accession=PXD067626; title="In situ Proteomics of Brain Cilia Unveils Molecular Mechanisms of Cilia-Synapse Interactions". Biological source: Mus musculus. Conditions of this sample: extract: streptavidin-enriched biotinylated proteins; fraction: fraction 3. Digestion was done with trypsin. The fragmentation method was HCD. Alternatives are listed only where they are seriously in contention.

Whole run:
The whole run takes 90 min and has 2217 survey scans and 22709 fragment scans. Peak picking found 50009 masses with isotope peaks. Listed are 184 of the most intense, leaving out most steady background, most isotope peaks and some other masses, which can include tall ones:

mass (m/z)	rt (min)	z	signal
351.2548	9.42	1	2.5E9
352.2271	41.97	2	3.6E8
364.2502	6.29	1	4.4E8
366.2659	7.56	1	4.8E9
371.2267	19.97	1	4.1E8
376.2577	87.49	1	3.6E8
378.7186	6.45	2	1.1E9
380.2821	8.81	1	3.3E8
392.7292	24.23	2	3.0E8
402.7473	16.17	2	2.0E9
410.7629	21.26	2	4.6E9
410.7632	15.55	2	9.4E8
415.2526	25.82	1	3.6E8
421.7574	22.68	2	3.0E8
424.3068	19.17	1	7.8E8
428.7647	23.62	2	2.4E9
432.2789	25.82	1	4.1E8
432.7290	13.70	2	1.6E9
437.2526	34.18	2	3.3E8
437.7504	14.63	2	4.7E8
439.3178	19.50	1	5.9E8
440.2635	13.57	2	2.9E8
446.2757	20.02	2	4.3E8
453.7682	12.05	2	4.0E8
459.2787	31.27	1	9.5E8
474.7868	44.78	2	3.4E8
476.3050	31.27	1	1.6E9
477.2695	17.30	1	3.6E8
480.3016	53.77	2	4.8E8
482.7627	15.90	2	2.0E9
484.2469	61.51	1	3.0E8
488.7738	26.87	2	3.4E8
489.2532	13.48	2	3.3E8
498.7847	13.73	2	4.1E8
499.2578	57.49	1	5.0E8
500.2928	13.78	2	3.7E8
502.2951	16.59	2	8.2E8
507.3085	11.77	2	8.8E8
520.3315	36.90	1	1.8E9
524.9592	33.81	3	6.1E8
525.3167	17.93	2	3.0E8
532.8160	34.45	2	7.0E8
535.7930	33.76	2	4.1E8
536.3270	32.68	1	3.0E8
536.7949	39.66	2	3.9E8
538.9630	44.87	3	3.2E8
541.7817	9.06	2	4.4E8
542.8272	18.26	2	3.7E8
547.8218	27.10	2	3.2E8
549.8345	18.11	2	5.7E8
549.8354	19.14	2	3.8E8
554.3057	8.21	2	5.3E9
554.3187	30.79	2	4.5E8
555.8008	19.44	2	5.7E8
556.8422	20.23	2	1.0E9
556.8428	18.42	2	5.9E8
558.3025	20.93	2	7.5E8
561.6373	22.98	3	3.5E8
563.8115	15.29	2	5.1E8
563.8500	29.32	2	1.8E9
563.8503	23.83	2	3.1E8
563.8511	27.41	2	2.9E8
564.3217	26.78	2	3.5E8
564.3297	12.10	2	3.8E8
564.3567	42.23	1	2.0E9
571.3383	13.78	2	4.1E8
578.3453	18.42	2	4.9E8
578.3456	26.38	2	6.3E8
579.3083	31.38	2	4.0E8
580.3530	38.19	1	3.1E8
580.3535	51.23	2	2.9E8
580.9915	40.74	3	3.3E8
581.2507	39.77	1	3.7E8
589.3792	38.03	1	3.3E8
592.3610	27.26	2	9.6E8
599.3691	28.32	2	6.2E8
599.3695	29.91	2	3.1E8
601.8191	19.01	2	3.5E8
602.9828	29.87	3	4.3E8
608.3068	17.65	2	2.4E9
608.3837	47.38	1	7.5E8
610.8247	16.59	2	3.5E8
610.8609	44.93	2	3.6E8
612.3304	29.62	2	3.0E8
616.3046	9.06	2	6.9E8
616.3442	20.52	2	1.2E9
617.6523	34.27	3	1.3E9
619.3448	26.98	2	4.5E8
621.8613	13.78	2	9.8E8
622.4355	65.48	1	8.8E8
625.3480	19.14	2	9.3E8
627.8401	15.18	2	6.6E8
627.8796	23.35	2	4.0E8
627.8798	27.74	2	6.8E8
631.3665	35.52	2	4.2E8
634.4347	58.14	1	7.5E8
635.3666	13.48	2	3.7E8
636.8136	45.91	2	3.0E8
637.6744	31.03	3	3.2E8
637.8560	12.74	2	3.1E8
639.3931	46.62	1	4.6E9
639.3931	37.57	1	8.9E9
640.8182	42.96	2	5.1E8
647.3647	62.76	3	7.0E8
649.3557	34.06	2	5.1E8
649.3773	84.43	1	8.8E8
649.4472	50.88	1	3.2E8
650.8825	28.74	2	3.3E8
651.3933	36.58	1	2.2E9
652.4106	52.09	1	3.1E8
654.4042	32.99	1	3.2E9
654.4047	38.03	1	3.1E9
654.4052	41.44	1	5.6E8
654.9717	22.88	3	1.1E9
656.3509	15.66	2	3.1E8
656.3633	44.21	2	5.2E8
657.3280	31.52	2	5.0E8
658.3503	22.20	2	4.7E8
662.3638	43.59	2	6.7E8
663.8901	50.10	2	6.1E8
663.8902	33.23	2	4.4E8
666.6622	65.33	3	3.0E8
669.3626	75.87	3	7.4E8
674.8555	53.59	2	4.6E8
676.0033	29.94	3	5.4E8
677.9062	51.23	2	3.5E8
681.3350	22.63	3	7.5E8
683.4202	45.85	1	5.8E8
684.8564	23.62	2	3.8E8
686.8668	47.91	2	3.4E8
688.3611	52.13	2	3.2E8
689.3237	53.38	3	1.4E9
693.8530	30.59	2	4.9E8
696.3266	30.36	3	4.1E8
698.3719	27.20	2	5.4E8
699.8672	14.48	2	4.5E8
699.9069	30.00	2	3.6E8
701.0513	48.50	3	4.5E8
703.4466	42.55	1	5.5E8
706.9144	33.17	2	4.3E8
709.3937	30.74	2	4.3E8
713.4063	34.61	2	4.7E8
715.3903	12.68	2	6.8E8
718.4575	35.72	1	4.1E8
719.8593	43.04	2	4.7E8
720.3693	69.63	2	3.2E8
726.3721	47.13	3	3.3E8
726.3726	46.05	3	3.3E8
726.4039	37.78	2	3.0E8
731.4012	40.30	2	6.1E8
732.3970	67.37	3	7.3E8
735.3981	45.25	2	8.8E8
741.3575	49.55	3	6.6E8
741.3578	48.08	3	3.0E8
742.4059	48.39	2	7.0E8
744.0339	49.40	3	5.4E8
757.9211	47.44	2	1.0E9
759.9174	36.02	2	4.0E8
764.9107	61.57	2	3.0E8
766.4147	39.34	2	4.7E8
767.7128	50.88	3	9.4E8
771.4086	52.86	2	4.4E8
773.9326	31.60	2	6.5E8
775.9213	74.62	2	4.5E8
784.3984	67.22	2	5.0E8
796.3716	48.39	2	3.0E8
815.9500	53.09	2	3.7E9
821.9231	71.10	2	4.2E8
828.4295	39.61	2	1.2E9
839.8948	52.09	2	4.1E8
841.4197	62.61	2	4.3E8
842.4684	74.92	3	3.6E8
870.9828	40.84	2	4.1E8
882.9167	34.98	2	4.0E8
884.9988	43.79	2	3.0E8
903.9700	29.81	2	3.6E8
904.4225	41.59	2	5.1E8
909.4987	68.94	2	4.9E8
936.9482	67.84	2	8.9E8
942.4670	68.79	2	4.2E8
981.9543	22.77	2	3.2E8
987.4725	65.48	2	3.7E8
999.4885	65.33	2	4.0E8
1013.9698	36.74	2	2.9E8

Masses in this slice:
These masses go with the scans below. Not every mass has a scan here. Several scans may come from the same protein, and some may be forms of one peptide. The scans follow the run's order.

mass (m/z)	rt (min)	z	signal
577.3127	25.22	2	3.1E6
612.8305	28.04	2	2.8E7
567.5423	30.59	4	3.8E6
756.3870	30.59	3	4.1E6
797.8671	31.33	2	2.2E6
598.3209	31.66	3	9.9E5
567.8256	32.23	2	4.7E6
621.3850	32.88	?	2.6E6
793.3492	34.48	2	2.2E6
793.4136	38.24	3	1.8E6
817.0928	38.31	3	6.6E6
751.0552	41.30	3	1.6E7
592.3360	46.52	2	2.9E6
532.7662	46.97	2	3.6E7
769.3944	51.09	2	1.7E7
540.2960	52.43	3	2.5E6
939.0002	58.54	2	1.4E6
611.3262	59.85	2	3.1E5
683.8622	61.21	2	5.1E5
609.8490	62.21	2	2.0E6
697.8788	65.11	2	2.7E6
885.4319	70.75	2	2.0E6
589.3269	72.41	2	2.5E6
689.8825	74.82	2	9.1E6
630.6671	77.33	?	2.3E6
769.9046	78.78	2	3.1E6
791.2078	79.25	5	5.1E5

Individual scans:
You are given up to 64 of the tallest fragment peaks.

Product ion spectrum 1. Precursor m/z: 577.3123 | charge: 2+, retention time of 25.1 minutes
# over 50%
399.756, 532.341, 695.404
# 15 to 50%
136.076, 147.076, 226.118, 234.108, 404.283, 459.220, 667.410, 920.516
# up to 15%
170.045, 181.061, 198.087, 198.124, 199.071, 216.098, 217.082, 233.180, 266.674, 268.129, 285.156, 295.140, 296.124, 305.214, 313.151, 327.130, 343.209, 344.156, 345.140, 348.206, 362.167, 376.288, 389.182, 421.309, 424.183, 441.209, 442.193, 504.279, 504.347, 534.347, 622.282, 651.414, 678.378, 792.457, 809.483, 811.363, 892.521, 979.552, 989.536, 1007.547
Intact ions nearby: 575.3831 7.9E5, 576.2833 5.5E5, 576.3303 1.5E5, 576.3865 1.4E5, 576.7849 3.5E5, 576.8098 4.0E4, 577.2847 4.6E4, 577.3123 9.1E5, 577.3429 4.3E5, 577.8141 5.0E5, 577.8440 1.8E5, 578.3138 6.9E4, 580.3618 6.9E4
Matches:
1. (tmtpro)-VQYPQSQ (0.99)
From: Cytoplasmic dynein 1 heavy chain 1 (Dync1h1, Q9JHU4)
Ion assignments: 147.076 is y1, 234.108 is y2, 362.167 is y3, 459.220 is y4, 622.282 is y5, 404.283 is b1, 532.341 is b2, 695.404 is b3, 792.457 is b4, 920.516 is b5, 1007.547 is b6, 216.098 is y2-H2O, 217.082 is y2-NH3, 344.156 is y3-H2O, 345.140 is y3-NH3, 441.209 is y4-H2O, 442.193 is y4-NH3, 678.378 is b3-NH3, 989.536 is b6-H2O, 376.288 is a1, 504.347 is a2, 667.410 is a3, 892.521 is a5, 979.552 is a6, 198.124 is internal PQ-CO, 226.118 is internal PQ, 295.140 is internal PQS-H2O, 313.151 is internal PQS, 389.182 is internal QYP, 136.076 is imm Y, 305.214 is tag ion

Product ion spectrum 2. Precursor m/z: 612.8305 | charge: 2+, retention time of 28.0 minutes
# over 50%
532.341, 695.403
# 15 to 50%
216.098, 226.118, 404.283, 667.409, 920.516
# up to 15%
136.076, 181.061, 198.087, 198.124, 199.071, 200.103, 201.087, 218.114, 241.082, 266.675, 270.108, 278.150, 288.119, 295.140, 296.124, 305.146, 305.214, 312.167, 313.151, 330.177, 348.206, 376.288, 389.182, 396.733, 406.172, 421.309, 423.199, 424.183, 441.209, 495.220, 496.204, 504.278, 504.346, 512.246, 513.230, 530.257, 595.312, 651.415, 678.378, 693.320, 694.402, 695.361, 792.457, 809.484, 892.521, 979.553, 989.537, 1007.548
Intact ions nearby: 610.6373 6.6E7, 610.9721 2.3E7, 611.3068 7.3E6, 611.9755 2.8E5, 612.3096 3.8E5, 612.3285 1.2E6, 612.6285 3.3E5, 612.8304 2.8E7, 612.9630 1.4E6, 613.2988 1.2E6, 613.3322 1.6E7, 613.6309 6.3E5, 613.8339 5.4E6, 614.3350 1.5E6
Relative to scan 1, the neutral mass is about 71.04 Da heavier. Shared peaks include scan 1's b1, b2, b3, b4, b5 and b6. Shifted by that mass: scan 1's y1 to 218.114 (y2 here), y2 to 305.146 (y3 here), y4 to 530.257 (y5 here), y5 to 693.320 (y6 here).
Matches:
1. (tmtpro)-VQYPQSQA (0.99)
From: Cytoplasmic dynein 1 heavy chain 1 (Dync1h1, Q9JHU4)
Ion assignments: 218.114 is y2, 305.146 is y3, 530.257 is y5, 693.320 is y6, 404.283 is b1, 532.341 is b2, 695.403 is b3, 792.457 is b4, 920.516 is b5, 1007.548 is b6, 200.103 is y2-H2O, 201.087 is y2-NH3, 288.119 is y3-NH3, 512.246 is y5-H2O, 513.230 is y5-NH3, 678.378 is b3-NH3, 989.537 is b6-H2O, 376.288 is a1, 504.346 is a2, 667.409 is a3, 892.521 is a5, 979.553 is a6, 198.087 is internal QS-H2O, 198.124 is internal PQ-CO, 216.098 is internal QS, 226.118 is internal PQ, 295.140 is internal PQS-H2O, 313.151 is internal PQS, 389.182 is internal QYP, 441.209 is internal PQSQ, 136.076 is imm Y, 305.214 is tag ion

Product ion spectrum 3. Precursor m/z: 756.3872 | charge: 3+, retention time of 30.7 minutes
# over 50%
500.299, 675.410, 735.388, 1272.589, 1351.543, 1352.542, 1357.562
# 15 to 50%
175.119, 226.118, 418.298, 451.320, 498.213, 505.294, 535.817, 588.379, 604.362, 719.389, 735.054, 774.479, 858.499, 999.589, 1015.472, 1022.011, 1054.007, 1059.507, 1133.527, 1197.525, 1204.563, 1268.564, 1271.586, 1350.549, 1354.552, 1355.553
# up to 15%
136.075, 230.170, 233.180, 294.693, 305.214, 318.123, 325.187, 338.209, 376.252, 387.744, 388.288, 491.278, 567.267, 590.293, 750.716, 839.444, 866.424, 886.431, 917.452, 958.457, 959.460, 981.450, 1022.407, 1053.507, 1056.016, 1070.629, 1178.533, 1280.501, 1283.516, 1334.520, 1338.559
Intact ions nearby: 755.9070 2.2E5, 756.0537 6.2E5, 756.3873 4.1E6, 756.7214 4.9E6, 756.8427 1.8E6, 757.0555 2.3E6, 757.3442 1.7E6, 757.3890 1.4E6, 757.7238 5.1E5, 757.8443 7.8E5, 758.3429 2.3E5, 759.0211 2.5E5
Matches:
1. (tmtpro)-AEVDM(ox)DTDAPQVSHK(tmtpro) (0.99)
From: Cytoplasmic dynein 1 heavy chain 1 (Dync1h1, Q9JHU4)
Ion assignments: 451.320 is y1, 588.379 is y2, 294.693 is y2 2+, 675.410 is y3, 338.209 is y3 2+, 774.479 is y4, 387.744 is y4 2+, 999.589 is y6, 500.299 is y6 2+, 1070.629 is y7, 535.817 is y7 2+, 376.252 is b1, 505.294 is b2, 604.362 is b3, 719.389 is b4, 866.424 is b5, 981.450 is b6, 1197.525 is b8, 1268.564 is b9, 917.452 is b6-CH4SO, 1133.527 is b8-CH4SO, 1204.563 is b9-CH4SO, 735.054 is p-CH4SO 3+, 750.716 is p-NH3 3+, 325.187 is internal PQV, 305.214 is tag ion, 735.388 is p-CH4SO 3+ 13C

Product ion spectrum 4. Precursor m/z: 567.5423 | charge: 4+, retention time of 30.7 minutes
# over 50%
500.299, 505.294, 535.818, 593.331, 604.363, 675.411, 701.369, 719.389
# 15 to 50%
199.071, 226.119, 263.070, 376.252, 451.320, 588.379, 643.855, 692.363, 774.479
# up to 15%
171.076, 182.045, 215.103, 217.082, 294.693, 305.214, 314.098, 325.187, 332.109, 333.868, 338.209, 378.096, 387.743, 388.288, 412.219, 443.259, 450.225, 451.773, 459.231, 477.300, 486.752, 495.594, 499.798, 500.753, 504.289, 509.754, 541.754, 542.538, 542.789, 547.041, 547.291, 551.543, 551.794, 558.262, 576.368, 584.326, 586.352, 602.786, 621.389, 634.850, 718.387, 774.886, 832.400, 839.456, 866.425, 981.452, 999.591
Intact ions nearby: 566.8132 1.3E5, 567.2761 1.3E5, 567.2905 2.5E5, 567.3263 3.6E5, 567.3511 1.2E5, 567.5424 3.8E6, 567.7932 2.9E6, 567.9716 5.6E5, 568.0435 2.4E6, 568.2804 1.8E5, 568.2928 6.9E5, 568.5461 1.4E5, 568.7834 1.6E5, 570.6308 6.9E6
The same neutral mass as scan 3, at another charge and at about the same time. Shared peaks include that scan's y2 2+, y3, y3 2+, y4, y4 2+, y6, y6 2+ and y7 2+.
Matches:
1. (tmtpro)-AEVDM(ox)DTDAPQVSHK(tmtpro) (0.99)
From: Cytoplasmic dynein 1 heavy chain 1 (Dync1h1, Q9JHU4)
Ion assignments: 451.320 is y1, 588.379 is y2, 294.693 is y2 2+, 675.411 is y3, 338.209 is y3 2+, 774.479 is y4, 387.743 is y4 2+, 451.773 is y5 2+, 999.591 is y6, 500.299 is y6 2+, 333.868 is y6 3+, 535.818 is y7 2+, 593.331 is y8 2+, 643.855 is y9 2+, 701.369 is y10 2+, 774.886 is y11 2+, 832.400 is y12 2+, 376.252 is b1, 505.294 is b2, 604.363 is b3, 719.389 is b4, 866.425 is b5, 981.452 is b6, 443.259 is y5-NH3 2+, 584.326 is y8-H2O 2+, 634.850 is y9-H2O 2+, 692.363 is y10-H2O 2+, 586.352 is b3-H2O, 477.300 is a2, 576.368 is a3, 551.543 is p-CH4SO 4+, 199.071 is internal DT-H2O, 215.103 is internal VD, 217.082 is internal DT, 226.119 is internal PQ, 263.070 is internal DM(ox), 314.098 is internal DTD-H2O, 325.187 is internal PQV, 332.109 is internal DTD, 378.096 is internal DM(ox)D, 412.219 is internal PQVS, 305.214 is tag ion, 551.794 is p-CH4SO 4+ 13C

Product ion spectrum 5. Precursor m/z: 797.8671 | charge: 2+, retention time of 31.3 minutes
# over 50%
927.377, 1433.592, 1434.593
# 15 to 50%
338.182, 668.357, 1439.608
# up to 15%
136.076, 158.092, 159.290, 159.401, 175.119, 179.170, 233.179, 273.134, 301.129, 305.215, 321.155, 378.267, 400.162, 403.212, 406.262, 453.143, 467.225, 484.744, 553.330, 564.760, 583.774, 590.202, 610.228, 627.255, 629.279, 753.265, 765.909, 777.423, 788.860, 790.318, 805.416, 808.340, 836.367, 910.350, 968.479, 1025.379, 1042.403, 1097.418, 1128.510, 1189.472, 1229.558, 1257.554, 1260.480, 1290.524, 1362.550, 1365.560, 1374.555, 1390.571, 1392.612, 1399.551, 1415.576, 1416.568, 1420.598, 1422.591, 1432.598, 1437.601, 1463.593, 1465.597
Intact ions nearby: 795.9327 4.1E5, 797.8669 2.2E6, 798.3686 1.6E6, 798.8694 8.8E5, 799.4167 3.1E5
Matches:
1. (tmtpro)-TFDHYC(cam)EYR (0.99)
From: Cytoplasmic dynein 1 heavy chain 1 (Dync1h1, Q9JHU4)
Ion assignments: 175.119 is y1, 338.182 is y2, 467.225 is y3, 627.255 is y4, 790.318 is y5, 927.377 is y6, 1042.403 is y7, 1189.472 is y8, 406.262 is b1, 553.330 is b2, 668.357 is b3, 805.416 is b4, 403.212 is b4 2+, 968.479 is b5, 484.744 is b5 2+, 1128.510 is b6, 564.760 is b6 2+, 1257.554 is b7, 629.279 is b7 2+, 158.092 is y1-NH3, 321.155 is y2-NH3, 610.228 is y4-NH3, 910.350 is y6-NH3, 1025.379 is y7-NH3, 378.267 is a1, 777.423 is a4, 1229.558 is a7, 788.860 is p-H2O 2+, 273.134 is internal HY-CO, 301.129 is internal HY, 400.162 is internal FDH, 453.143 is internal YC(cam)E, 590.202 is internal HYC(cam)E, 136.076 is imm Y, 305.215 is tag ion

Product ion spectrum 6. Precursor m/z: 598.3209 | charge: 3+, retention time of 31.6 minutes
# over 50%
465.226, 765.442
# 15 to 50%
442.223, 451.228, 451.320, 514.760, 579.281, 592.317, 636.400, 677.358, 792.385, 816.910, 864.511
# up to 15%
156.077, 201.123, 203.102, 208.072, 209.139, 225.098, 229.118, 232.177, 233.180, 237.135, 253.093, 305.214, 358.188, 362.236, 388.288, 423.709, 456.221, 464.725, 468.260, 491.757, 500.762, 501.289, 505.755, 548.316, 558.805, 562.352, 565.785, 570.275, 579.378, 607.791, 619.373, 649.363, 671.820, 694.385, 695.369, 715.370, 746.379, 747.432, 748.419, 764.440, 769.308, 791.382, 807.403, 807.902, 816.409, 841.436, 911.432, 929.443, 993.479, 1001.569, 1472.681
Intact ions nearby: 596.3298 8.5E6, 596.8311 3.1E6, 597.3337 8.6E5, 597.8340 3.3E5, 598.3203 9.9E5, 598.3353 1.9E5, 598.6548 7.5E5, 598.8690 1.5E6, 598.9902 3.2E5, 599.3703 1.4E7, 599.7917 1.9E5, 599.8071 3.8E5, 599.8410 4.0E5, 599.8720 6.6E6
Matches:
1. (tmtpro)-GWEN(deam)HVEGQK(tmtpro) (0.99)
From: Cytoplasmic dynein 1 heavy chain 1 (Dync1h1, Q9JHU4)
Ion assignments: 451.320 is y1, 579.378 is y2, 636.400 is y3, 765.442 is y4, 864.511 is y5, 1001.569 is y6, 501.289 is y6 2+, 558.805 is y7 2+, 362.236 is b1, 548.316 is b2, 677.358 is b3, 792.385 is b4, 929.443 is b5, 465.226 is b5 2+, 514.760 is b6 2+, 579.281 is b7 2+, 607.791 is b8 2+, 671.820 is b9 2+, 562.352 is y2-NH3, 619.373 is y3-NH3, 747.432 is y4-H2O, 748.419 is y4-NH3, 911.432 is b5-H2O, 456.221 is b5-H2O 2+, 505.755 is b6-H2O 2+, 570.275 is b7-H2O 2+, 649.363 is a3, 592.317 is p-H2O 3+, 201.123 is internal VE-CO, 209.139 is internal HV-CO, 225.098 is internal N(deam)H-CO, 229.118 is internal VE, 237.135 is internal HV, 253.093 is internal N(deam)H, 305.214 is tag ion

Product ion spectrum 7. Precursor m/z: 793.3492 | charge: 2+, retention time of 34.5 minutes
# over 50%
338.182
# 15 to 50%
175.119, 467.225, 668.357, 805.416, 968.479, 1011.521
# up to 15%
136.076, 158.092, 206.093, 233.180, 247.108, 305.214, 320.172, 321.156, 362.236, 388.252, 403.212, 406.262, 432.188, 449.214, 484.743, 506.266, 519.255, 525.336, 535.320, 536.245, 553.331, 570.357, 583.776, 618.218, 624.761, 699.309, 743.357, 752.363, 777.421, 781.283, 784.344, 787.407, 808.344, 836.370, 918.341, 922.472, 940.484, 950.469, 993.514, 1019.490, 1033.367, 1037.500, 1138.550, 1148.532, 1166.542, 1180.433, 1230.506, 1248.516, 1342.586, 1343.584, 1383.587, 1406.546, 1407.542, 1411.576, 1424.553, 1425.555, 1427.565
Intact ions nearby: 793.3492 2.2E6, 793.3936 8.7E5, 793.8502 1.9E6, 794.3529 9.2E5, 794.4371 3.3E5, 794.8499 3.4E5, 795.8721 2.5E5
Against scan 5, the neutral mass is about 9.04 Da lighter. Shared peaks include that scan's b3, b4, b4 2+, b5, b5 2+, y1, y2 and y3. Moved by the same mass, divided by the ion's charge: that scan's b7 to 1248.516, b7 2+ to 624.761, y4 to 618.218, y5 to 781.283, y6 to 918.341.
Matches:
1. (tmtpro)-TFDHYC(triox)EYR (0.90)
From: Cytoplasmic dynein 1 heavy chain 1 (Dync1h1, Q9JHU4)
Ion assignments: 175.119 is y1, 338.182 is y2, 467.225 is y3, 618.218 is y4, 781.283 is y5, 918.341 is y6, 1033.367 is y7, 1180.433 is y8, 406.262 is b1, 553.331 is b2, 668.357 is b3, 805.416 is b4, 403.212 is b4 2+, 968.479 is b5, 484.743 is b5 2+, 1248.516 is b7, 624.761 is b7 2+, 1411.576 is b8, 158.092 is y1-NH3, 320.172 is y2-H2O, 321.156 is y2-NH3, 449.214 is y3-H2O, 535.320 is b2-H2O, 787.407 is b4-H2O, 950.469 is b5-H2O, 1230.506 is b7-H2O, 525.336 is a2, 777.421 is a4, 940.484 is a5, 1383.587 is a8, 784.344 is p-H2O 2+, 136.076 is imm Y, 305.214 is tag ion

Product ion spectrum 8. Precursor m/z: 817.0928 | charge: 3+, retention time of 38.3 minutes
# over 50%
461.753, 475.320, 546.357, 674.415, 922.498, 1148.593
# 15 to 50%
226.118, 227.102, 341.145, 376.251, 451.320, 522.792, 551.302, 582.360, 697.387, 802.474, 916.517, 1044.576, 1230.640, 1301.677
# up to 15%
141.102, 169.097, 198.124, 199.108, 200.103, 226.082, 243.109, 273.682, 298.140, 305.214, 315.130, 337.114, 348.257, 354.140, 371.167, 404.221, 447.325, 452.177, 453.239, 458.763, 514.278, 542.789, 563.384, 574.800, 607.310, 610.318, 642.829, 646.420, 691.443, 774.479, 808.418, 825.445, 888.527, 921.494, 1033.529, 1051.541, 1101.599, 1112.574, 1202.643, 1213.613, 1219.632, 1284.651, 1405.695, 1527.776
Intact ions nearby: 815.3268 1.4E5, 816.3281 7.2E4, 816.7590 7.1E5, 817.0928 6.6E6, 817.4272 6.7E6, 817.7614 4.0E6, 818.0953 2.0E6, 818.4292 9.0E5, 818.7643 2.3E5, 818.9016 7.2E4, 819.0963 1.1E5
Matches:
1. (tmtpro)-AVAQQNQGEAPEPQDMK(tmtpro) (0.99)
From: Cytoplasmic dynein 1 heavy chain 1 (Dync1h1, Q9JHU4)
Ion assignments: 451.320 is y1, 582.360 is y2, 697.387 is y3, 825.445 is y4, 922.498 is y5, 461.753 is y5 2+, 1051.541 is y6, 1148.593 is y7, 574.800 is y7 2+, 1219.632 is y8, 610.318 is y8 2+, 1405.695 is y10, 376.251 is b1, 475.320 is b2, 546.357 is b3, 674.415 is b4, 802.474 is b5, 916.517 is b6, 1044.576 is b7, 1101.599 is b8, 1230.640 is b9, 1301.677 is b10, 1527.776 is b12, 808.418 is y4-NH3, 404.221 is y4-H2O 2+, 453.239 is y5-NH3 2+, 1033.529 is y6-H2O, 1213.613 is b9-NH3, 1284.651 is b10-NH3, 348.257 is a1, 447.325 is a2, 646.420 is a4, 774.479 is a5, 888.527 is a6, 1202.643 is a9, 141.102 is internal AP-CO, 169.097 is internal AP, 198.124 is internal PQ-CO, 199.108 is internal PE-CO, 200.103 is internal AQ, 226.118 is internal PQ, 227.102 is internal PE, 243.109 is internal QN, 298.140 is internal EAP, 315.130 is internal QGE, 341.145 is internal PQD, 371.167 is internal QQN, 305.214 is tag ion

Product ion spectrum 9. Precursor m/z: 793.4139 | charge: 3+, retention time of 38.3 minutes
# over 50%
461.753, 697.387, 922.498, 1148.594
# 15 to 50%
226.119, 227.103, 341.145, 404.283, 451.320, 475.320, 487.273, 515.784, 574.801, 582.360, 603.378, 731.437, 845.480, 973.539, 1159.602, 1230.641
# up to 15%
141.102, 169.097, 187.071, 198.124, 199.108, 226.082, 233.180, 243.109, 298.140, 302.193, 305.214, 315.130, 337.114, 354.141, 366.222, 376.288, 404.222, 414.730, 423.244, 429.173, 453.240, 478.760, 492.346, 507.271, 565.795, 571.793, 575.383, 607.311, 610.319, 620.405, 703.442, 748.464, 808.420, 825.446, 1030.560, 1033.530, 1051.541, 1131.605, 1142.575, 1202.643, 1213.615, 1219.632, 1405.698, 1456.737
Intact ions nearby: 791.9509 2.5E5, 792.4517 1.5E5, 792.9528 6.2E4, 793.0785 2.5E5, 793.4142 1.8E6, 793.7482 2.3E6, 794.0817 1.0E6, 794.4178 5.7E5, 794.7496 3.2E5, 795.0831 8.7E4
Relative to scan 8, this peptide measures about 71.04 Da lighter. Shared peaks include scan 8's y5, y5 2+, y6, y7, y7 2+, y8, y8 2+ and y10. Shifted by that mass: scan 8's b2 to 404.283 (b1 here), b3 to 475.320 (b2 here), b4 to 603.378 (b3 here), b5 to 731.437 (b4 here), b6 to 845.480 (b5 here).
Matches:
1. (tmtpro)-VAQQNQGEAPEPQDMK(tmtpro) (0.99)
From: Cytoplasmic dynein 1 heavy chain 1 (Dync1h1, Q9JHU4)
Ion assignments: 451.320 is y1, 582.360 is y2, 697.387 is y3, 825.446 is y4, 922.498 is y5, 461.753 is y5 2+, 1051.541 is y6, 1148.594 is y7, 574.801 is y7 2+, 1219.632 is y8, 610.319 is y8 2+, 1405.698 is y10, 404.283 is b1, 475.320 is b2, 603.378 is b3, 731.437 is b4, 845.480 is b5, 973.539 is b6, 1030.560 is b7, 1159.602 is b8, 1230.641 is b9, 1456.737 is b11, 808.420 is y4-NH3, 404.222 is y4-H2O 2+, 453.240 is y5-NH3 2+, 1033.530 is y6-H2O, 565.795 is y7-H2O 2+, 1142.575 is b8-NH3, 1213.615 is b9-NH3, 376.288 is a1, 575.383 is a3, 703.442 is a4, 1131.605 is a8, 1202.643 is a9, 141.102 is internal AP-CO, 169.097 is internal AP, 187.071 is internal GE, 198.124 is internal PQ-CO, 199.108 is internal PE-CO, 226.119 is internal PQ, 227.103 is internal PE, 243.109 is internal QN, 298.140 is internal EAP, 315.130 is internal QGE, 341.145 is internal PQD, 429.173 is internal NQGE, 305.214 is tag ion

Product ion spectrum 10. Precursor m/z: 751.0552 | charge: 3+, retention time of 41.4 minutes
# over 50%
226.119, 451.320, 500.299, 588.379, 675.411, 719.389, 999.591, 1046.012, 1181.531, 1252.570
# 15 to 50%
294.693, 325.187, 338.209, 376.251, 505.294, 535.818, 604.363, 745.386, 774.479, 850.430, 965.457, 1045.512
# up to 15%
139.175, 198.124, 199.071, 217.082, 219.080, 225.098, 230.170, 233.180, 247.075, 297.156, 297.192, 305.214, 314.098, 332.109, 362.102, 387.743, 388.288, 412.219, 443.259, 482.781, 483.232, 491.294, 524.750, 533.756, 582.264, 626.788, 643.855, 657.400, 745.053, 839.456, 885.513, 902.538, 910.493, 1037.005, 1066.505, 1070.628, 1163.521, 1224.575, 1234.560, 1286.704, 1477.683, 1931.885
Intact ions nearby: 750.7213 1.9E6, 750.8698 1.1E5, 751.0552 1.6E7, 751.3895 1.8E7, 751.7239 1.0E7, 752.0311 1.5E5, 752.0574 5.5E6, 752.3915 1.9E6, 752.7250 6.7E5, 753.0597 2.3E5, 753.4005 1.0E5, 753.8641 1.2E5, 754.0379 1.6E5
Against scan 3, this peptide measures about 16.00 Da lighter. The peaks in common include scan 3's y3, y3 2+, y4, y4 2+, y6, y6 2+, y7 and y7 2+. Shifted by that mass: that scan's b5 to 850.430, b6 to 965.457, b8 to 1181.531, b9 to 1252.570.
Matches:
1. (tmtpro)-AEVDMDTDAPQVSHK(tmtpro) (0.99)
From: Cytoplasmic dynein 1 heavy chain 1 (Dync1h1, Q9JHU4)
Ion assignments: 451.320 is y1, 588.379 is y2, 294.693 is y2 2+, 675.411 is y3, 338.209 is y3 2+, 774.479 is y4, 387.743 is y4 2+, 902.538 is y5, 999.591 is y6, 500.299 is y6 2+, 1070.628 is y7, 535.818 is y7 2+, 1286.704 is y9, 643.855 is y9 2+, 376.251 is b1, 505.294 is b2, 604.363 is b3, 719.389 is b4, 850.430 is b5, 965.457 is b6, 1066.505 is b7, 1181.531 is b8, 1252.570 is b9, 1477.683 is b11, 657.400 is y3-H2O, 885.513 is y5-NH3, 443.259 is y5-NH3 2+, 491.294 is y6-H2O 2+, 1163.521 is b8-H2O, 1234.560 is b9-H2O, 1224.575 is a9, 745.053 is p-H2O 3+, 745.386 is p-NH3 3+, 198.124 is internal PQ-CO, 199.071 is internal DT-H2O, 217.082 is internal DT, 219.080 is internal DM-CO, 225.098 is internal SH, 226.119 is internal PQ, 247.075 is internal DM, 297.156 is internal APQ, 314.098 is internal DTD-H2O, 325.187 is internal PQV, 332.109 is internal DTD, 362.102 is internal DMD, 412.219 is internal PQVS, 305.214 is tag ion

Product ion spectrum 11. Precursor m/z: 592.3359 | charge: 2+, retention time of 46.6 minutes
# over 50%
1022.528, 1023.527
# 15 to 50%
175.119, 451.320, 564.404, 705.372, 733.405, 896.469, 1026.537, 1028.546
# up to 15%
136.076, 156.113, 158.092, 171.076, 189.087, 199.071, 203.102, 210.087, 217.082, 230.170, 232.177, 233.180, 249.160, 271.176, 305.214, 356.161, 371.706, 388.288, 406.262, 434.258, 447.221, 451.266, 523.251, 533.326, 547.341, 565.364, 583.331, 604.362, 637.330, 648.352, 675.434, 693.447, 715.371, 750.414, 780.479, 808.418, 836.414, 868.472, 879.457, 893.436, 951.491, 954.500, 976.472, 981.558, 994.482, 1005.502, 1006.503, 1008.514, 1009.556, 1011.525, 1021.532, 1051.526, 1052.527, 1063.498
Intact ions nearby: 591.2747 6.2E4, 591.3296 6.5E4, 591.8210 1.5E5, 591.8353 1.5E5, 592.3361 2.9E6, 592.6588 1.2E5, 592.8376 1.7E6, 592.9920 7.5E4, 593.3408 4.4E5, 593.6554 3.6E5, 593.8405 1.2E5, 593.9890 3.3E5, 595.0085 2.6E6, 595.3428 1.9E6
Matches:
1. (tmtpro)-ELGEYIR (0.98)
From: Cytoplasmic dynein 1 heavy chain 1 (Dync1h1, Q9JHU4)
Ion assignments: 175.119 is y1, 451.266 is y3, 637.330 is y5, 750.414 is y6, 434.258 is b1, 547.341 is b2, 604.362 is b3, 733.405 is b4, 896.469 is b5, 1009.556 is b6, 158.092 is y1-NH3, 271.176 is y2-NH3, 406.262 is a1, 868.472 is a5, 981.558 is a6, 583.331 is p-H2O 2+, 136.076 is imm Y, 305.214 is tag ion

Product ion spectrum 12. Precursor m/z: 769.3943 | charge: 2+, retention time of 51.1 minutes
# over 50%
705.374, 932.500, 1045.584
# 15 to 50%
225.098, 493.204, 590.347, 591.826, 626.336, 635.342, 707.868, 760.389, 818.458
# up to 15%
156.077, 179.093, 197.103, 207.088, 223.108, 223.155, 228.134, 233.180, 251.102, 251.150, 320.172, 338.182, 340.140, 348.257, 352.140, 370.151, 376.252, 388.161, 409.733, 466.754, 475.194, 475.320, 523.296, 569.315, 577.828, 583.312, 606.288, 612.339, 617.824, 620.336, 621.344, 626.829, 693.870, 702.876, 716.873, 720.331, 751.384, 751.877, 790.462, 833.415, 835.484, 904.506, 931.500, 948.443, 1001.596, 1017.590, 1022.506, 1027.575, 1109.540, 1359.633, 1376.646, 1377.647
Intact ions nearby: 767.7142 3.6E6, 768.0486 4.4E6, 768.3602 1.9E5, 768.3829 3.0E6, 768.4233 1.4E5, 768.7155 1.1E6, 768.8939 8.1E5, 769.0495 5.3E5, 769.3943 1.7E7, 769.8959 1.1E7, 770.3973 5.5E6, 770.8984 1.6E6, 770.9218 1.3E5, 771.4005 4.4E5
Matches:
1. (tmtpro)-AVDDLNLHSYS (0.99)
From: Cytoplasmic dynein 1 heavy chain 1 (Dync1h1, Q9JHU4)
Ion assignments: 493.204 is y4, 606.288 is y5, 720.331 is y6, 833.415 is y7, 948.443 is y8, 376.252 is b1, 475.320 is b2, 590.347 is b3, 705.374 is b4, 818.458 is b5, 932.500 is b6, 1045.584 is b7, 591.826 is b8 2+, 635.342 is b9 2+, 716.873 is b10 2+, 251.102 is y2-H2O, 475.194 is y4-H2O, 1027.575 is b7-H2O, 583.312 is b8-NH3 2+, 626.336 is b9-H2O 2+, 626.829 is b9-NH3 2+, 707.868 is b10-H2O 2+, 348.257 is a1, 790.462 is a5, 904.506 is a6, 1017.590 is a7, 760.389 is p-H2O 2+, 197.103 is internal HS-CO, 207.088 is internal HS-H2O, 223.155 is internal LH-CO, 225.098 is internal HS, 228.134 is internal LN, 251.150 is internal LH, 320.172 is internal LHS-H2O, 338.182 is internal LHS, 370.151 is internal HSY-H2O, 388.161 is internal HSY

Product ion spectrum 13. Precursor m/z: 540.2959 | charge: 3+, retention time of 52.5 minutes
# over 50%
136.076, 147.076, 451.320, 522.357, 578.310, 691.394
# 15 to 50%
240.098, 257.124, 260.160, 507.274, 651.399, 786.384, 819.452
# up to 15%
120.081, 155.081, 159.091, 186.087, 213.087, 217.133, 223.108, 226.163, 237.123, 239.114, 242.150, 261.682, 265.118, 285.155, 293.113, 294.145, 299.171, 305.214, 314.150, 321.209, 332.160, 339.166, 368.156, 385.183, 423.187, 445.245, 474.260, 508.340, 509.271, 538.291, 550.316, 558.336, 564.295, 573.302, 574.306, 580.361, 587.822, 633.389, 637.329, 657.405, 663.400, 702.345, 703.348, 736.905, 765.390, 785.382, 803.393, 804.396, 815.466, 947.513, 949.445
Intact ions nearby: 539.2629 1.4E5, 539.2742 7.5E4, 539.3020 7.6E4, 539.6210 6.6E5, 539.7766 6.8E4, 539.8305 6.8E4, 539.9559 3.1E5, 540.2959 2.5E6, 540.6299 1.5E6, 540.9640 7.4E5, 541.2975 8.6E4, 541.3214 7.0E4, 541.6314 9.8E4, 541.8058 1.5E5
Matches:
1. (tmtpro)-DSAIQQQVANLQ (0.99)
From: Cytoplasmic dynein 1 heavy chain 1 (Dync1h1, Q9JHU4)
Ion assignments: 147.076 is y1, 260.160 is y2, 445.245 is y4, 507.274 is b2, 578.310 is b3, 691.394 is b4, 819.452 is b5, 947.513 is b6, 242.150 is y2-H2O, 550.316 is a3, 663.400 is a4, 285.155 is internal VAN, 299.171 is internal QVA, 385.183 is internal QQQ, 305.214 is tag ion

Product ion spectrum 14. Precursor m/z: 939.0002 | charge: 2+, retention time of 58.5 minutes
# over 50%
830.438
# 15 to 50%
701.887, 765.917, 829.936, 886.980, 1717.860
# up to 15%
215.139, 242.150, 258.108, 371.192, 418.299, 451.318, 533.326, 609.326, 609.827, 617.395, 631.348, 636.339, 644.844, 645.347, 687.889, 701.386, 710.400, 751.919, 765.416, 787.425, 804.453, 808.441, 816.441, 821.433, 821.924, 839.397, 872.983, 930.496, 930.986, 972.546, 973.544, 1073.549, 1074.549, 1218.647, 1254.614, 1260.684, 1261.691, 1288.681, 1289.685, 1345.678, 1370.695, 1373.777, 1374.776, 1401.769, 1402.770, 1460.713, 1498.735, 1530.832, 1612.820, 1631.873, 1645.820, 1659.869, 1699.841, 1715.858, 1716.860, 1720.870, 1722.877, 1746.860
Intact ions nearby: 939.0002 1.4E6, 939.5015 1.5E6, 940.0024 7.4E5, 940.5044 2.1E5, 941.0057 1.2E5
Matches:
1. (tmtpro)-LDRDPASGTALQEIS (0.99)
From: Cytoplasmic dynein 1 heavy chain 1 (Dync1h1, Q9JHU4)
Ion assignments: 1073.549 is y11, 418.299 is b1, 533.326 is b2, 804.453 is b4, 972.546 is b6, 609.326 is b9 2+, 1288.681 is b10, 644.844 is b10 2+, 1401.769 is b11, 701.386 is b11 2+, 765.416 is b12 2+, 829.936 is b13 2+, 787.425 is b4-NH3, 1260.684 is a10, 1373.777 is a11, 645.347 is b10 2+ 13C, 973.544 is b6 13C, 1074.549 is y11 13C, 1261.691 is a10 13C

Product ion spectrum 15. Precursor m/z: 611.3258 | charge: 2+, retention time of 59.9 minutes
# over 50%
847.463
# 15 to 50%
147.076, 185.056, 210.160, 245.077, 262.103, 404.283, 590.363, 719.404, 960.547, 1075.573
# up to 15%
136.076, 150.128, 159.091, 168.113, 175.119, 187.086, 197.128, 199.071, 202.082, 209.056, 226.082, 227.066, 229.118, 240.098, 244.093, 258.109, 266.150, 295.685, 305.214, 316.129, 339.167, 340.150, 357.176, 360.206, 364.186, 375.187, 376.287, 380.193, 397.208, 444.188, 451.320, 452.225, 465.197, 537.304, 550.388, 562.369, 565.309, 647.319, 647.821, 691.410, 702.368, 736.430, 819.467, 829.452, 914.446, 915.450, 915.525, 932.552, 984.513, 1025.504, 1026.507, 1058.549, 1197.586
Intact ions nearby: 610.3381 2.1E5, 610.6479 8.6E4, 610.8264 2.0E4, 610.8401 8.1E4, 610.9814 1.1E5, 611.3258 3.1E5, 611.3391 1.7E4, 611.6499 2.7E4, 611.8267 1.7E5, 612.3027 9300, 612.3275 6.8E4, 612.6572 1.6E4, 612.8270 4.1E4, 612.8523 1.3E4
Matches:
1. (tmtpro)-VWEQIDQ (0.99)
From: Cytoplasmic dynein 1 heavy chain 1 (Dync1h1, Q9JHU4)
Ion assignments: 147.076 is y1, 262.103 is y2, 375.187 is y3, 404.283 is b1, 590.363 is b2, 719.404 is b3, 847.463 is b4, 960.547 is b5, 1075.573 is b6, 244.093 is y2-H2O, 245.077 is y2-NH3, 357.176 is y3-H2O, 829.452 is b4-H2O, 1058.549 is b6-NH3, 376.287 is a1, 562.369 is a2, 691.410 is a3, 819.467 is a4, 932.552 is a5, 229.118 is internal ID, 240.098 is internal EQ-H2O, 258.109 is internal EQ, 316.129 is internal WE, 444.188 is internal WEQ, 159.091 is imm W, 305.214 is tag ion

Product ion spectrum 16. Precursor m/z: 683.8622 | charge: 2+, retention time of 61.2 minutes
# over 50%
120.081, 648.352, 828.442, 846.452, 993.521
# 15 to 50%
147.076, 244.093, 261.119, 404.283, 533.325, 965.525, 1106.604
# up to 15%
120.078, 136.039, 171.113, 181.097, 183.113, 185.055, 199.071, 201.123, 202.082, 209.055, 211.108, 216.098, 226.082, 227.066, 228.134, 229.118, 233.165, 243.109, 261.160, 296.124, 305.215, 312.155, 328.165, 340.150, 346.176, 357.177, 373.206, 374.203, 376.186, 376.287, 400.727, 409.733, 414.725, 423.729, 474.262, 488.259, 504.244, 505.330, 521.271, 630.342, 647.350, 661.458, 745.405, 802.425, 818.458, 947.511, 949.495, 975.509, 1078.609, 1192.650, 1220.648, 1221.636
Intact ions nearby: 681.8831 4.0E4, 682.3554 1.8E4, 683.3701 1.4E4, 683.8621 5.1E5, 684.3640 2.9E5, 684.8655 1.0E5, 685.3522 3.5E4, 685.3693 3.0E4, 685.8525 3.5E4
Matches:
1. (tmtpro)-VEDPTFLNQ (0.99)
From: Cytoplasmic dynein 1 heavy chain 1 (Dync1h1, Q9JHU4)
Ion assignments: 147.076 is y1, 261.119 is y2, 374.203 is y3, 521.271 is y4, 404.283 is b1, 533.325 is b2, 648.352 is b3, 745.405 is b4, 846.452 is b5, 993.521 is b6, 1106.604 is b7, 1220.648 is b8, 243.109 is y2-H2O, 244.093 is y2-NH3, 357.177 is y3-NH3, 504.244 is y4-NH3, 630.342 is b3-H2O, 828.442 is b5-H2O, 975.509 is b6-H2O, 376.287 is a1, 505.330 is a2, 818.458 is a5, 965.525 is a6, 1078.609 is a7, 1192.650 is a8, 228.134 is internal LN, 233.165 is internal FL-CO, 261.160 is internal FL, 328.165 is internal PTF-H2O, 346.176 is internal PTF, 120.081 is imm F, 305.215 is tag ion

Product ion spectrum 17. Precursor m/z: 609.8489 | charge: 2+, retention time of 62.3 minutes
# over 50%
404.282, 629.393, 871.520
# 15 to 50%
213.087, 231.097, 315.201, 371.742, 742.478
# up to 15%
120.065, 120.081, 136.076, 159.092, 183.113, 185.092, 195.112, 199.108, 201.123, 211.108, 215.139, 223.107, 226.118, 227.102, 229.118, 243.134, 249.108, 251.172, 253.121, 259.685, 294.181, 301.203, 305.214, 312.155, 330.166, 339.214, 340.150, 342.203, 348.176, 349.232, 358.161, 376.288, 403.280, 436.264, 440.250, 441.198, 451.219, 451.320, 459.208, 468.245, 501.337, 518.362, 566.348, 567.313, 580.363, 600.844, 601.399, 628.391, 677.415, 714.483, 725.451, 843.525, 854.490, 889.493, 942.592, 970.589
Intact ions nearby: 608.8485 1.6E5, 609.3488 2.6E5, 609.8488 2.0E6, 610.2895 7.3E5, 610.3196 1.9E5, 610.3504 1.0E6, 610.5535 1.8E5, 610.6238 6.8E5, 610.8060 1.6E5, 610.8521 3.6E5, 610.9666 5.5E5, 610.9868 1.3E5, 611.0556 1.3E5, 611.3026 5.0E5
Matches:
1. (tmtpro)-VPQIEVET (0.99)
From: Cytoplasmic dynein 1 heavy chain 1 (Dync1h1, Q9JHU4)
Ion assignments: 120.065 is y1, 249.108 is y2, 348.176 is y3, 404.282 is b1, 501.337 is b2, 629.393 is b3, 742.478 is b4, 871.520 is b5, 970.589 is b6, 231.097 is y2-H2O, 330.166 is y3-H2O, 459.208 is y4-H2O, 725.451 is b4-NH3, 854.490 is b5-NH3, 376.288 is a1, 601.399 is a3, 714.483 is a4, 843.525 is a5, 942.592 is a6, 600.844 is p-H2O 2+, 201.123 is internal EV-CO, 211.108 is internal EV-H2O, 215.139 is internal IE-CO, 226.118 is internal PQ, 229.118 is internal EV, 243.134 is internal IE, 340.150 is internal EVE-H2O, 342.203 is internal IEV, 358.161 is internal EVE, 468.245 is internal PQIE, 567.313 is internal PQIEV, 305.214 is tag ion

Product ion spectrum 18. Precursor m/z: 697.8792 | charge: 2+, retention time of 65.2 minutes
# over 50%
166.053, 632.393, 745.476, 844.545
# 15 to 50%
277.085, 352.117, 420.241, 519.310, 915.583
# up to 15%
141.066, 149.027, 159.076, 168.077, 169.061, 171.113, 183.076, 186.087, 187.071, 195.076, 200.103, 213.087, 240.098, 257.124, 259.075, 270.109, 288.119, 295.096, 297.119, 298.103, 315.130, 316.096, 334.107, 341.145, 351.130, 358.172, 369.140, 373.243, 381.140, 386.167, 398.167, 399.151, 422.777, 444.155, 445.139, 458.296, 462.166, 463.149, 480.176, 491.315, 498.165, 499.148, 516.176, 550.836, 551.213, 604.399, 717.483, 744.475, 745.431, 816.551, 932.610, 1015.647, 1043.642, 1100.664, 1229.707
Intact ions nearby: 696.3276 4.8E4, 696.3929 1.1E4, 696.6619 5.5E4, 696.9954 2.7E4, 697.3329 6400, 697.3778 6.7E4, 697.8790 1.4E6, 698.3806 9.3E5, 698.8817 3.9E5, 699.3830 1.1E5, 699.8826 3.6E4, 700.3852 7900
Matches:
1. (tmtpro)-DVLLVAQGEM(ox) (0.99)
From: Cytoplasmic dynein 1 heavy chain 1 (Dync1h1, Q9JHU4)
Ion assignments: 166.053 is y1, 295.096 is y2, 352.117 is y3, 480.176 is y4, 551.213 is y5, 420.241 is b1, 519.310 is b2, 632.393 is b3, 745.476 is b4, 844.545 is b5, 915.583 is b6, 1043.642 is b7, 1100.664 is b8, 1229.707 is b9, 277.085 is y2-H2O, 288.119 is y3-CH4SO, 334.107 is y3-H2O, 462.166 is y4-H2O, 463.149 is y4-NH3, 491.315 is a2, 604.399 is a3, 717.483 is a4, 816.551 is a5, 1015.647 is a7, 159.076 is internal GE-CO, 169.061 is internal GE-H2O, 171.113 is internal VA, 186.087 is internal QG, 187.071 is internal GE, 200.103 is internal AQ, 257.124 is internal AQG, 297.119 is internal QGE-H2O, 315.130 is internal QGE, 386.167 is internal AQGE

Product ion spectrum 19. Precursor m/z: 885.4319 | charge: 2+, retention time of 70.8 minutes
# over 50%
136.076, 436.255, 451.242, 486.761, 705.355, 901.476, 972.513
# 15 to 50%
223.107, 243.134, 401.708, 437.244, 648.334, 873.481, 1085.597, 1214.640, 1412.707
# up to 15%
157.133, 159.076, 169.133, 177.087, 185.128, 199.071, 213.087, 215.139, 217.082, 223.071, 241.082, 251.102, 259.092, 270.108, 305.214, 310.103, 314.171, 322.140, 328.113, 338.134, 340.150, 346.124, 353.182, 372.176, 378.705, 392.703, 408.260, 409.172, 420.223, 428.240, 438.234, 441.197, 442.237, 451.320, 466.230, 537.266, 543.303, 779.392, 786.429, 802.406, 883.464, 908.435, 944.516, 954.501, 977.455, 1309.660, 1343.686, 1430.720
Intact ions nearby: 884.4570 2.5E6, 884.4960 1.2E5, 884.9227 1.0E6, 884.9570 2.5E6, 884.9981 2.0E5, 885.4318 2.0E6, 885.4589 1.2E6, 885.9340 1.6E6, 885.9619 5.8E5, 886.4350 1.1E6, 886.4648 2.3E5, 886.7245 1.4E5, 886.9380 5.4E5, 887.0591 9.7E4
Matches:
1. (tmtpro)-MPDGPVALEESYSA (0.99)
From: Cytoplasmic dynein 1 heavy chain 1 (Dync1h1, Q9JHU4)
Ion assignments: 177.087 is y2, 340.150 is y3, 436.255 is b1, 648.334 is b3, 705.355 is b4, 802.406 is b5, 901.476 is b6, 972.513 is b7, 1085.597 is b8, 1214.640 is b9, 1343.686 is b10, 1430.720 is b11, 159.076 is y2-H2O, 322.140 is y3-H2O, 409.172 is y4-H2O, 883.464 is b6-H2O, 954.501 is b7-H2O, 1412.707 is b11-H2O, 408.260 is a1, 873.481 is a6, 944.516 is a7, 157.133 is internal AL-CO, 185.128 is internal AL, 199.071 is internal ES-H2O, 213.087 is internal PD, 215.139 is internal LE-CO, 217.082 is internal ES, 223.107 is internal SY-CO, 241.082 is internal EE-H2O, 243.134 is internal LE, 251.102 is internal SY, 259.092 is internal EE, 270.108 is internal PDG, 314.171 is internal ALE, 328.113 is internal EES-H2O, 338.134 is internal SYS, 346.124 is internal EES, 372.176 is internal LEE, 466.230 is internal PDGPV, 537.266 is internal PDGPVA, 136.076 is imm Y, 305.214 is tag ion

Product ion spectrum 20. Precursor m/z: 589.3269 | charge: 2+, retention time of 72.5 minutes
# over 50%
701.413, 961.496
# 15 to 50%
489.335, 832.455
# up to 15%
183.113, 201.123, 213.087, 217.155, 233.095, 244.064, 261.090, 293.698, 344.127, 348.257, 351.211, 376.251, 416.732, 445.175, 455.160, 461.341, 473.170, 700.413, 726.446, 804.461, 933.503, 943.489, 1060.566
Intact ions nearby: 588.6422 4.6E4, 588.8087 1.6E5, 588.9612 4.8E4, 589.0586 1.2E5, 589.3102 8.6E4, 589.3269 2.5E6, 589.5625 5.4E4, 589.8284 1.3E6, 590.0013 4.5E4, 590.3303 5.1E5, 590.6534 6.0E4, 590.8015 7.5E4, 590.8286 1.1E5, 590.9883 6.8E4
Matches:
1. (tmtpro)-ALPDMEVV (0.99)
From: Cytoplasmic dynein 1 heavy chain 1 (Dync1h1, Q9JHU4)
Ion assignments: 217.155 is y2, 376.251 is b1, 489.335 is b2, 701.413 is b4, 832.455 is b5, 961.496 is b6, 1060.566 is b7, 943.489 is b6-H2O, 348.257 is a1, 461.341 is a2, 804.461 is a5, 933.503 is a6, 213.087 is internal PD, 233.095 is internal ME-CO, 261.090 is internal ME, 344.127 is internal PDM, 473.170 is internal PDME

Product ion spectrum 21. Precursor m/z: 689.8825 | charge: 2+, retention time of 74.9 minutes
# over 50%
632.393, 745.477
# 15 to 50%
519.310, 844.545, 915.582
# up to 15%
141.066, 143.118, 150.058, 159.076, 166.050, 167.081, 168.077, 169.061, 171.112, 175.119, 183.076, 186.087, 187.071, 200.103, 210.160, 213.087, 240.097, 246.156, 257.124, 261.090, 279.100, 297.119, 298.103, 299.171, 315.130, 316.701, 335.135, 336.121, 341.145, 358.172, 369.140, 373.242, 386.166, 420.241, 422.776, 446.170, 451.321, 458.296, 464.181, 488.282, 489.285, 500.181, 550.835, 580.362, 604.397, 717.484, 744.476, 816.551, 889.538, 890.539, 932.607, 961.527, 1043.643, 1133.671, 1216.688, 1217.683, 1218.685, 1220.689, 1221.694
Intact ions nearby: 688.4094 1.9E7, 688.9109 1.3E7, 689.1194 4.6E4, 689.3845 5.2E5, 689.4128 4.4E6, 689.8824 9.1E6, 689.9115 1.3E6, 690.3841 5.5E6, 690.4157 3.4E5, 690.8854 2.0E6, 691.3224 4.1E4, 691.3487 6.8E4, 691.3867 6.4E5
Relative to scan 18, the neutral mass is about 15.99 Da lighter. Recurring here: that scan's b1, b2, b3, b4, b5, b6 and b7. Moved by the same mass: that scan's y1 to 150.058, y2 to 279.100, y3 to 336.121, y4 to 464.181.
Matches:
1. (tmtpro)-DVLLVAQGEM (0.99)
From: Cytoplasmic dynein 1 heavy chain 1 (Dync1h1, Q9JHU4)
Ion assignments: 150.058 is y1, 279.100 is y2, 336.121 is y3, 464.181 is y4, 420.241 is b1, 519.310 is b2, 632.393 is b3, 745.477 is b4, 844.545 is b5, 915.582 is b6, 1043.643 is b7, 261.090 is y2-H2O, 446.170 is y4-H2O, 604.397 is a3, 717.484 is a4, 816.551 is a5, 143.118 is internal VA-CO, 159.076 is internal GE-CO, 169.061 is internal GE-H2O, 171.112 is internal VA, 186.087 is internal QG, 187.071 is internal GE, 200.103 is internal AQ, 257.124 is internal AQG, 297.119 is internal QGE-H2O, 299.171 is internal VAQ, 315.130 is internal QGE, 386.166 is internal AQGE

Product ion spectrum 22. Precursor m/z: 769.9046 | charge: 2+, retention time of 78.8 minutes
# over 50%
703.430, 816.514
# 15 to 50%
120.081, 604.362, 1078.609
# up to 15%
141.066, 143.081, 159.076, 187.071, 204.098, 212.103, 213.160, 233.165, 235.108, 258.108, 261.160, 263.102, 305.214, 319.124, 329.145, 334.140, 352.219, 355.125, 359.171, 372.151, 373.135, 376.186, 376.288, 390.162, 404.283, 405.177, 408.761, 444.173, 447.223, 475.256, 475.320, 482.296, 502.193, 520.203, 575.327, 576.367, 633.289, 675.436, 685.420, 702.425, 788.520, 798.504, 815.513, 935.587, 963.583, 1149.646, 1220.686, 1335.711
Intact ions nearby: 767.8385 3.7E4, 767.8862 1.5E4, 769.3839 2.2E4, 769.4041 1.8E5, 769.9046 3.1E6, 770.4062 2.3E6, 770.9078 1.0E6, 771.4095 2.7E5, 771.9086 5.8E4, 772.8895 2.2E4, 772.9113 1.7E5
Matches:
1. (tmtpro)-VAEVLFDAADAN (0.99)
From: Cytoplasmic dynein 1 heavy chain 1 (Dync1h1, Q9JHU4)
Ion assignments: 204.098 is y2, 319.124 is y3, 390.162 is y4, 404.283 is b1, 475.320 is b2, 604.362 is b3, 703.430 is b4, 816.514 is b5, 963.583 is b6, 1078.609 is b7, 1149.646 is b8, 1220.686 is b9, 1335.711 is b10, 187.071 is y2-NH3, 372.151 is y4-H2O, 373.135 is y4-NH3, 444.173 is y5-NH3, 685.420 is b4-H2O, 798.504 is b5-H2O, 376.288 is a1, 576.367 is a3, 675.436 is a4, 788.520 is a5, 935.587 is a6, 143.081 is internal AA, 213.160 is internal VL, 233.165 is internal LF-CO, 235.108 is internal FD-CO, 258.108 is internal DAA, 261.160 is internal LF, 263.102 is internal FD, 329.145 is internal AADA, 334.140 is internal FDA, 376.186 is internal LFD, 405.177 is internal FDAA, 447.223 is internal LFDA, 475.256 is internal VLFD, 120.081 is imm F, 305.214 is tag ion

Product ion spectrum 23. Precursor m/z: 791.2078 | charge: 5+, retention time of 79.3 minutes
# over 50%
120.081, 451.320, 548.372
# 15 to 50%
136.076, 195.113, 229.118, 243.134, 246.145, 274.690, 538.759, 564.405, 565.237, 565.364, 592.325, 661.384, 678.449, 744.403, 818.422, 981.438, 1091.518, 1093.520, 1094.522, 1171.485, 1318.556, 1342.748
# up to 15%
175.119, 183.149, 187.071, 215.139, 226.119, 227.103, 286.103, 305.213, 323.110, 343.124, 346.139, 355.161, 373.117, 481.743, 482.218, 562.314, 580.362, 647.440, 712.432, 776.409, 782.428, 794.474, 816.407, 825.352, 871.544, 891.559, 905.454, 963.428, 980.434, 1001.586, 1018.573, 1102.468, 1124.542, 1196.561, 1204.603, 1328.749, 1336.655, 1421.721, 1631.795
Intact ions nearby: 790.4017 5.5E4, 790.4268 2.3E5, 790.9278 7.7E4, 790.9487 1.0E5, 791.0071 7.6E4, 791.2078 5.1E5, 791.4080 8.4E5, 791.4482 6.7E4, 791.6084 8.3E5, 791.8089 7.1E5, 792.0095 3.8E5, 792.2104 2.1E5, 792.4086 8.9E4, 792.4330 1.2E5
Matches:
1. (tmtpro)-GEAVDEGEIAENLPEQEILIQSVC(cam)ETM(ox)VPK(tmtpro) (0.90)
From: Cytoplasmic dynein 1 heavy chain 1 (Dync1h1, Q9JHU4)
Ion assignments: 451.320 is y1, 548.372 is y2, 274.690 is y2 2+, 647.440 is y3, 794.474 is y4, 562.314 is b3, 661.384 is b4, 776.409 is b5, 905.454 is b6, 1091.518 is b8, 1204.603 is b9, 1631.795 is b13, 355.161 is internal PEQ, 305.213 is tag ion

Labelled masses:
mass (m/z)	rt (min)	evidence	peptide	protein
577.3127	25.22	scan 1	(tmtpro)-VQYPQSQ	Dync1h1
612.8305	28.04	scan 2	(tmtpro)-VQYPQSQA	Dync1h1
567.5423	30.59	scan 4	(tmtpro)-AEVDM(ox)DTDAPQVSHK(tmtpro)	Dync1h1
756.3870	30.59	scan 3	(tmtpro)-AEVDM(ox)DTDAPQVSHK(tmtpro)	Dync1h1
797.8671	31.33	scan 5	(tmtpro)-TFDHYC(cam)EYR	Dync1h1
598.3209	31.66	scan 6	(tmtpro)-GWEN(deam)HVEGQK(tmtpro)	Dync1h1
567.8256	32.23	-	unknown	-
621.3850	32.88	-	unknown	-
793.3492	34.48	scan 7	(tmtpro)-TFDHYC(triox)EYR	Dync1h1
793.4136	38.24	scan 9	(tmtpro)-VAQQNQGEAPEPQDMK(tmtpro)	Dync1h1
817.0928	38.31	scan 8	(tmtpro)-AVAQQNQGEAPEPQDMK(tmtpro)	Dync1h1
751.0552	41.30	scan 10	(tmtpro)-AEVDMDTDAPQVSHK(tmtpro)	Dync1h1
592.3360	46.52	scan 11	(tmtpro)-ELGEYIR	Dync1h1
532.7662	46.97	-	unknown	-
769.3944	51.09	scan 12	(tmtpro)-AVDDLNLHSYS	Dync1h1
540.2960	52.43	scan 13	(tmtpro)-DSAIQQQVANLQ	Dync1h1
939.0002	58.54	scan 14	(tmtpro)-LDRDPASGTALQEIS	Dync1h1
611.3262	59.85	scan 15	(tmtpro)-VWEQIDQ	Dync1h1
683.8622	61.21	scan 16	(tmtpro)-VEDPTFLNQ	Dync1h1
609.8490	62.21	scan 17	(tmtpro)-VPQIEVET	Dync1h1
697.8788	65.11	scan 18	(tmtpro)-DVLLVAQGEM(ox)	Dync1h1
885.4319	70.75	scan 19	(tmtpro)-MPDGPVALEESYSA	Dync1h1
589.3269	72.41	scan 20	(tmtpro)-ALPDMEVV	Dync1h1
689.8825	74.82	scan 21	(tmtpro)-DVLLVAQGEM	Dync1h1
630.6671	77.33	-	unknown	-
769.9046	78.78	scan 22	(tmtpro)-VAEVLFDAADAN	Dync1h1
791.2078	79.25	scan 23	(tmtpro)-GEAVDEGEIAENLPEQEILIQSVC(cam)ETM(ox)VPK(tmtpro)	Dync1h1

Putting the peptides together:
- Scans 1, 2, 3, 4, 5, 6, 7, 8, 9, 10, 11, 12, 13, 14, 15, 16, 17, 18, 19, 20, 21, 22 and 23: 19 peptides of Cytoplasmic dynein 1 heavy chain 1 (Dync1h1, Q9JHU4). These scans cover residues 234-242, 260-274, 488-516, 623-630, 670-679, 882-892, 932-946, 1024-1037, 1227-1238, 1337-1343, 1446-1455, 2117-2146, 2511-2517, 2550-2557, 2609-2616 and 2632-2640 of its 4644 residues.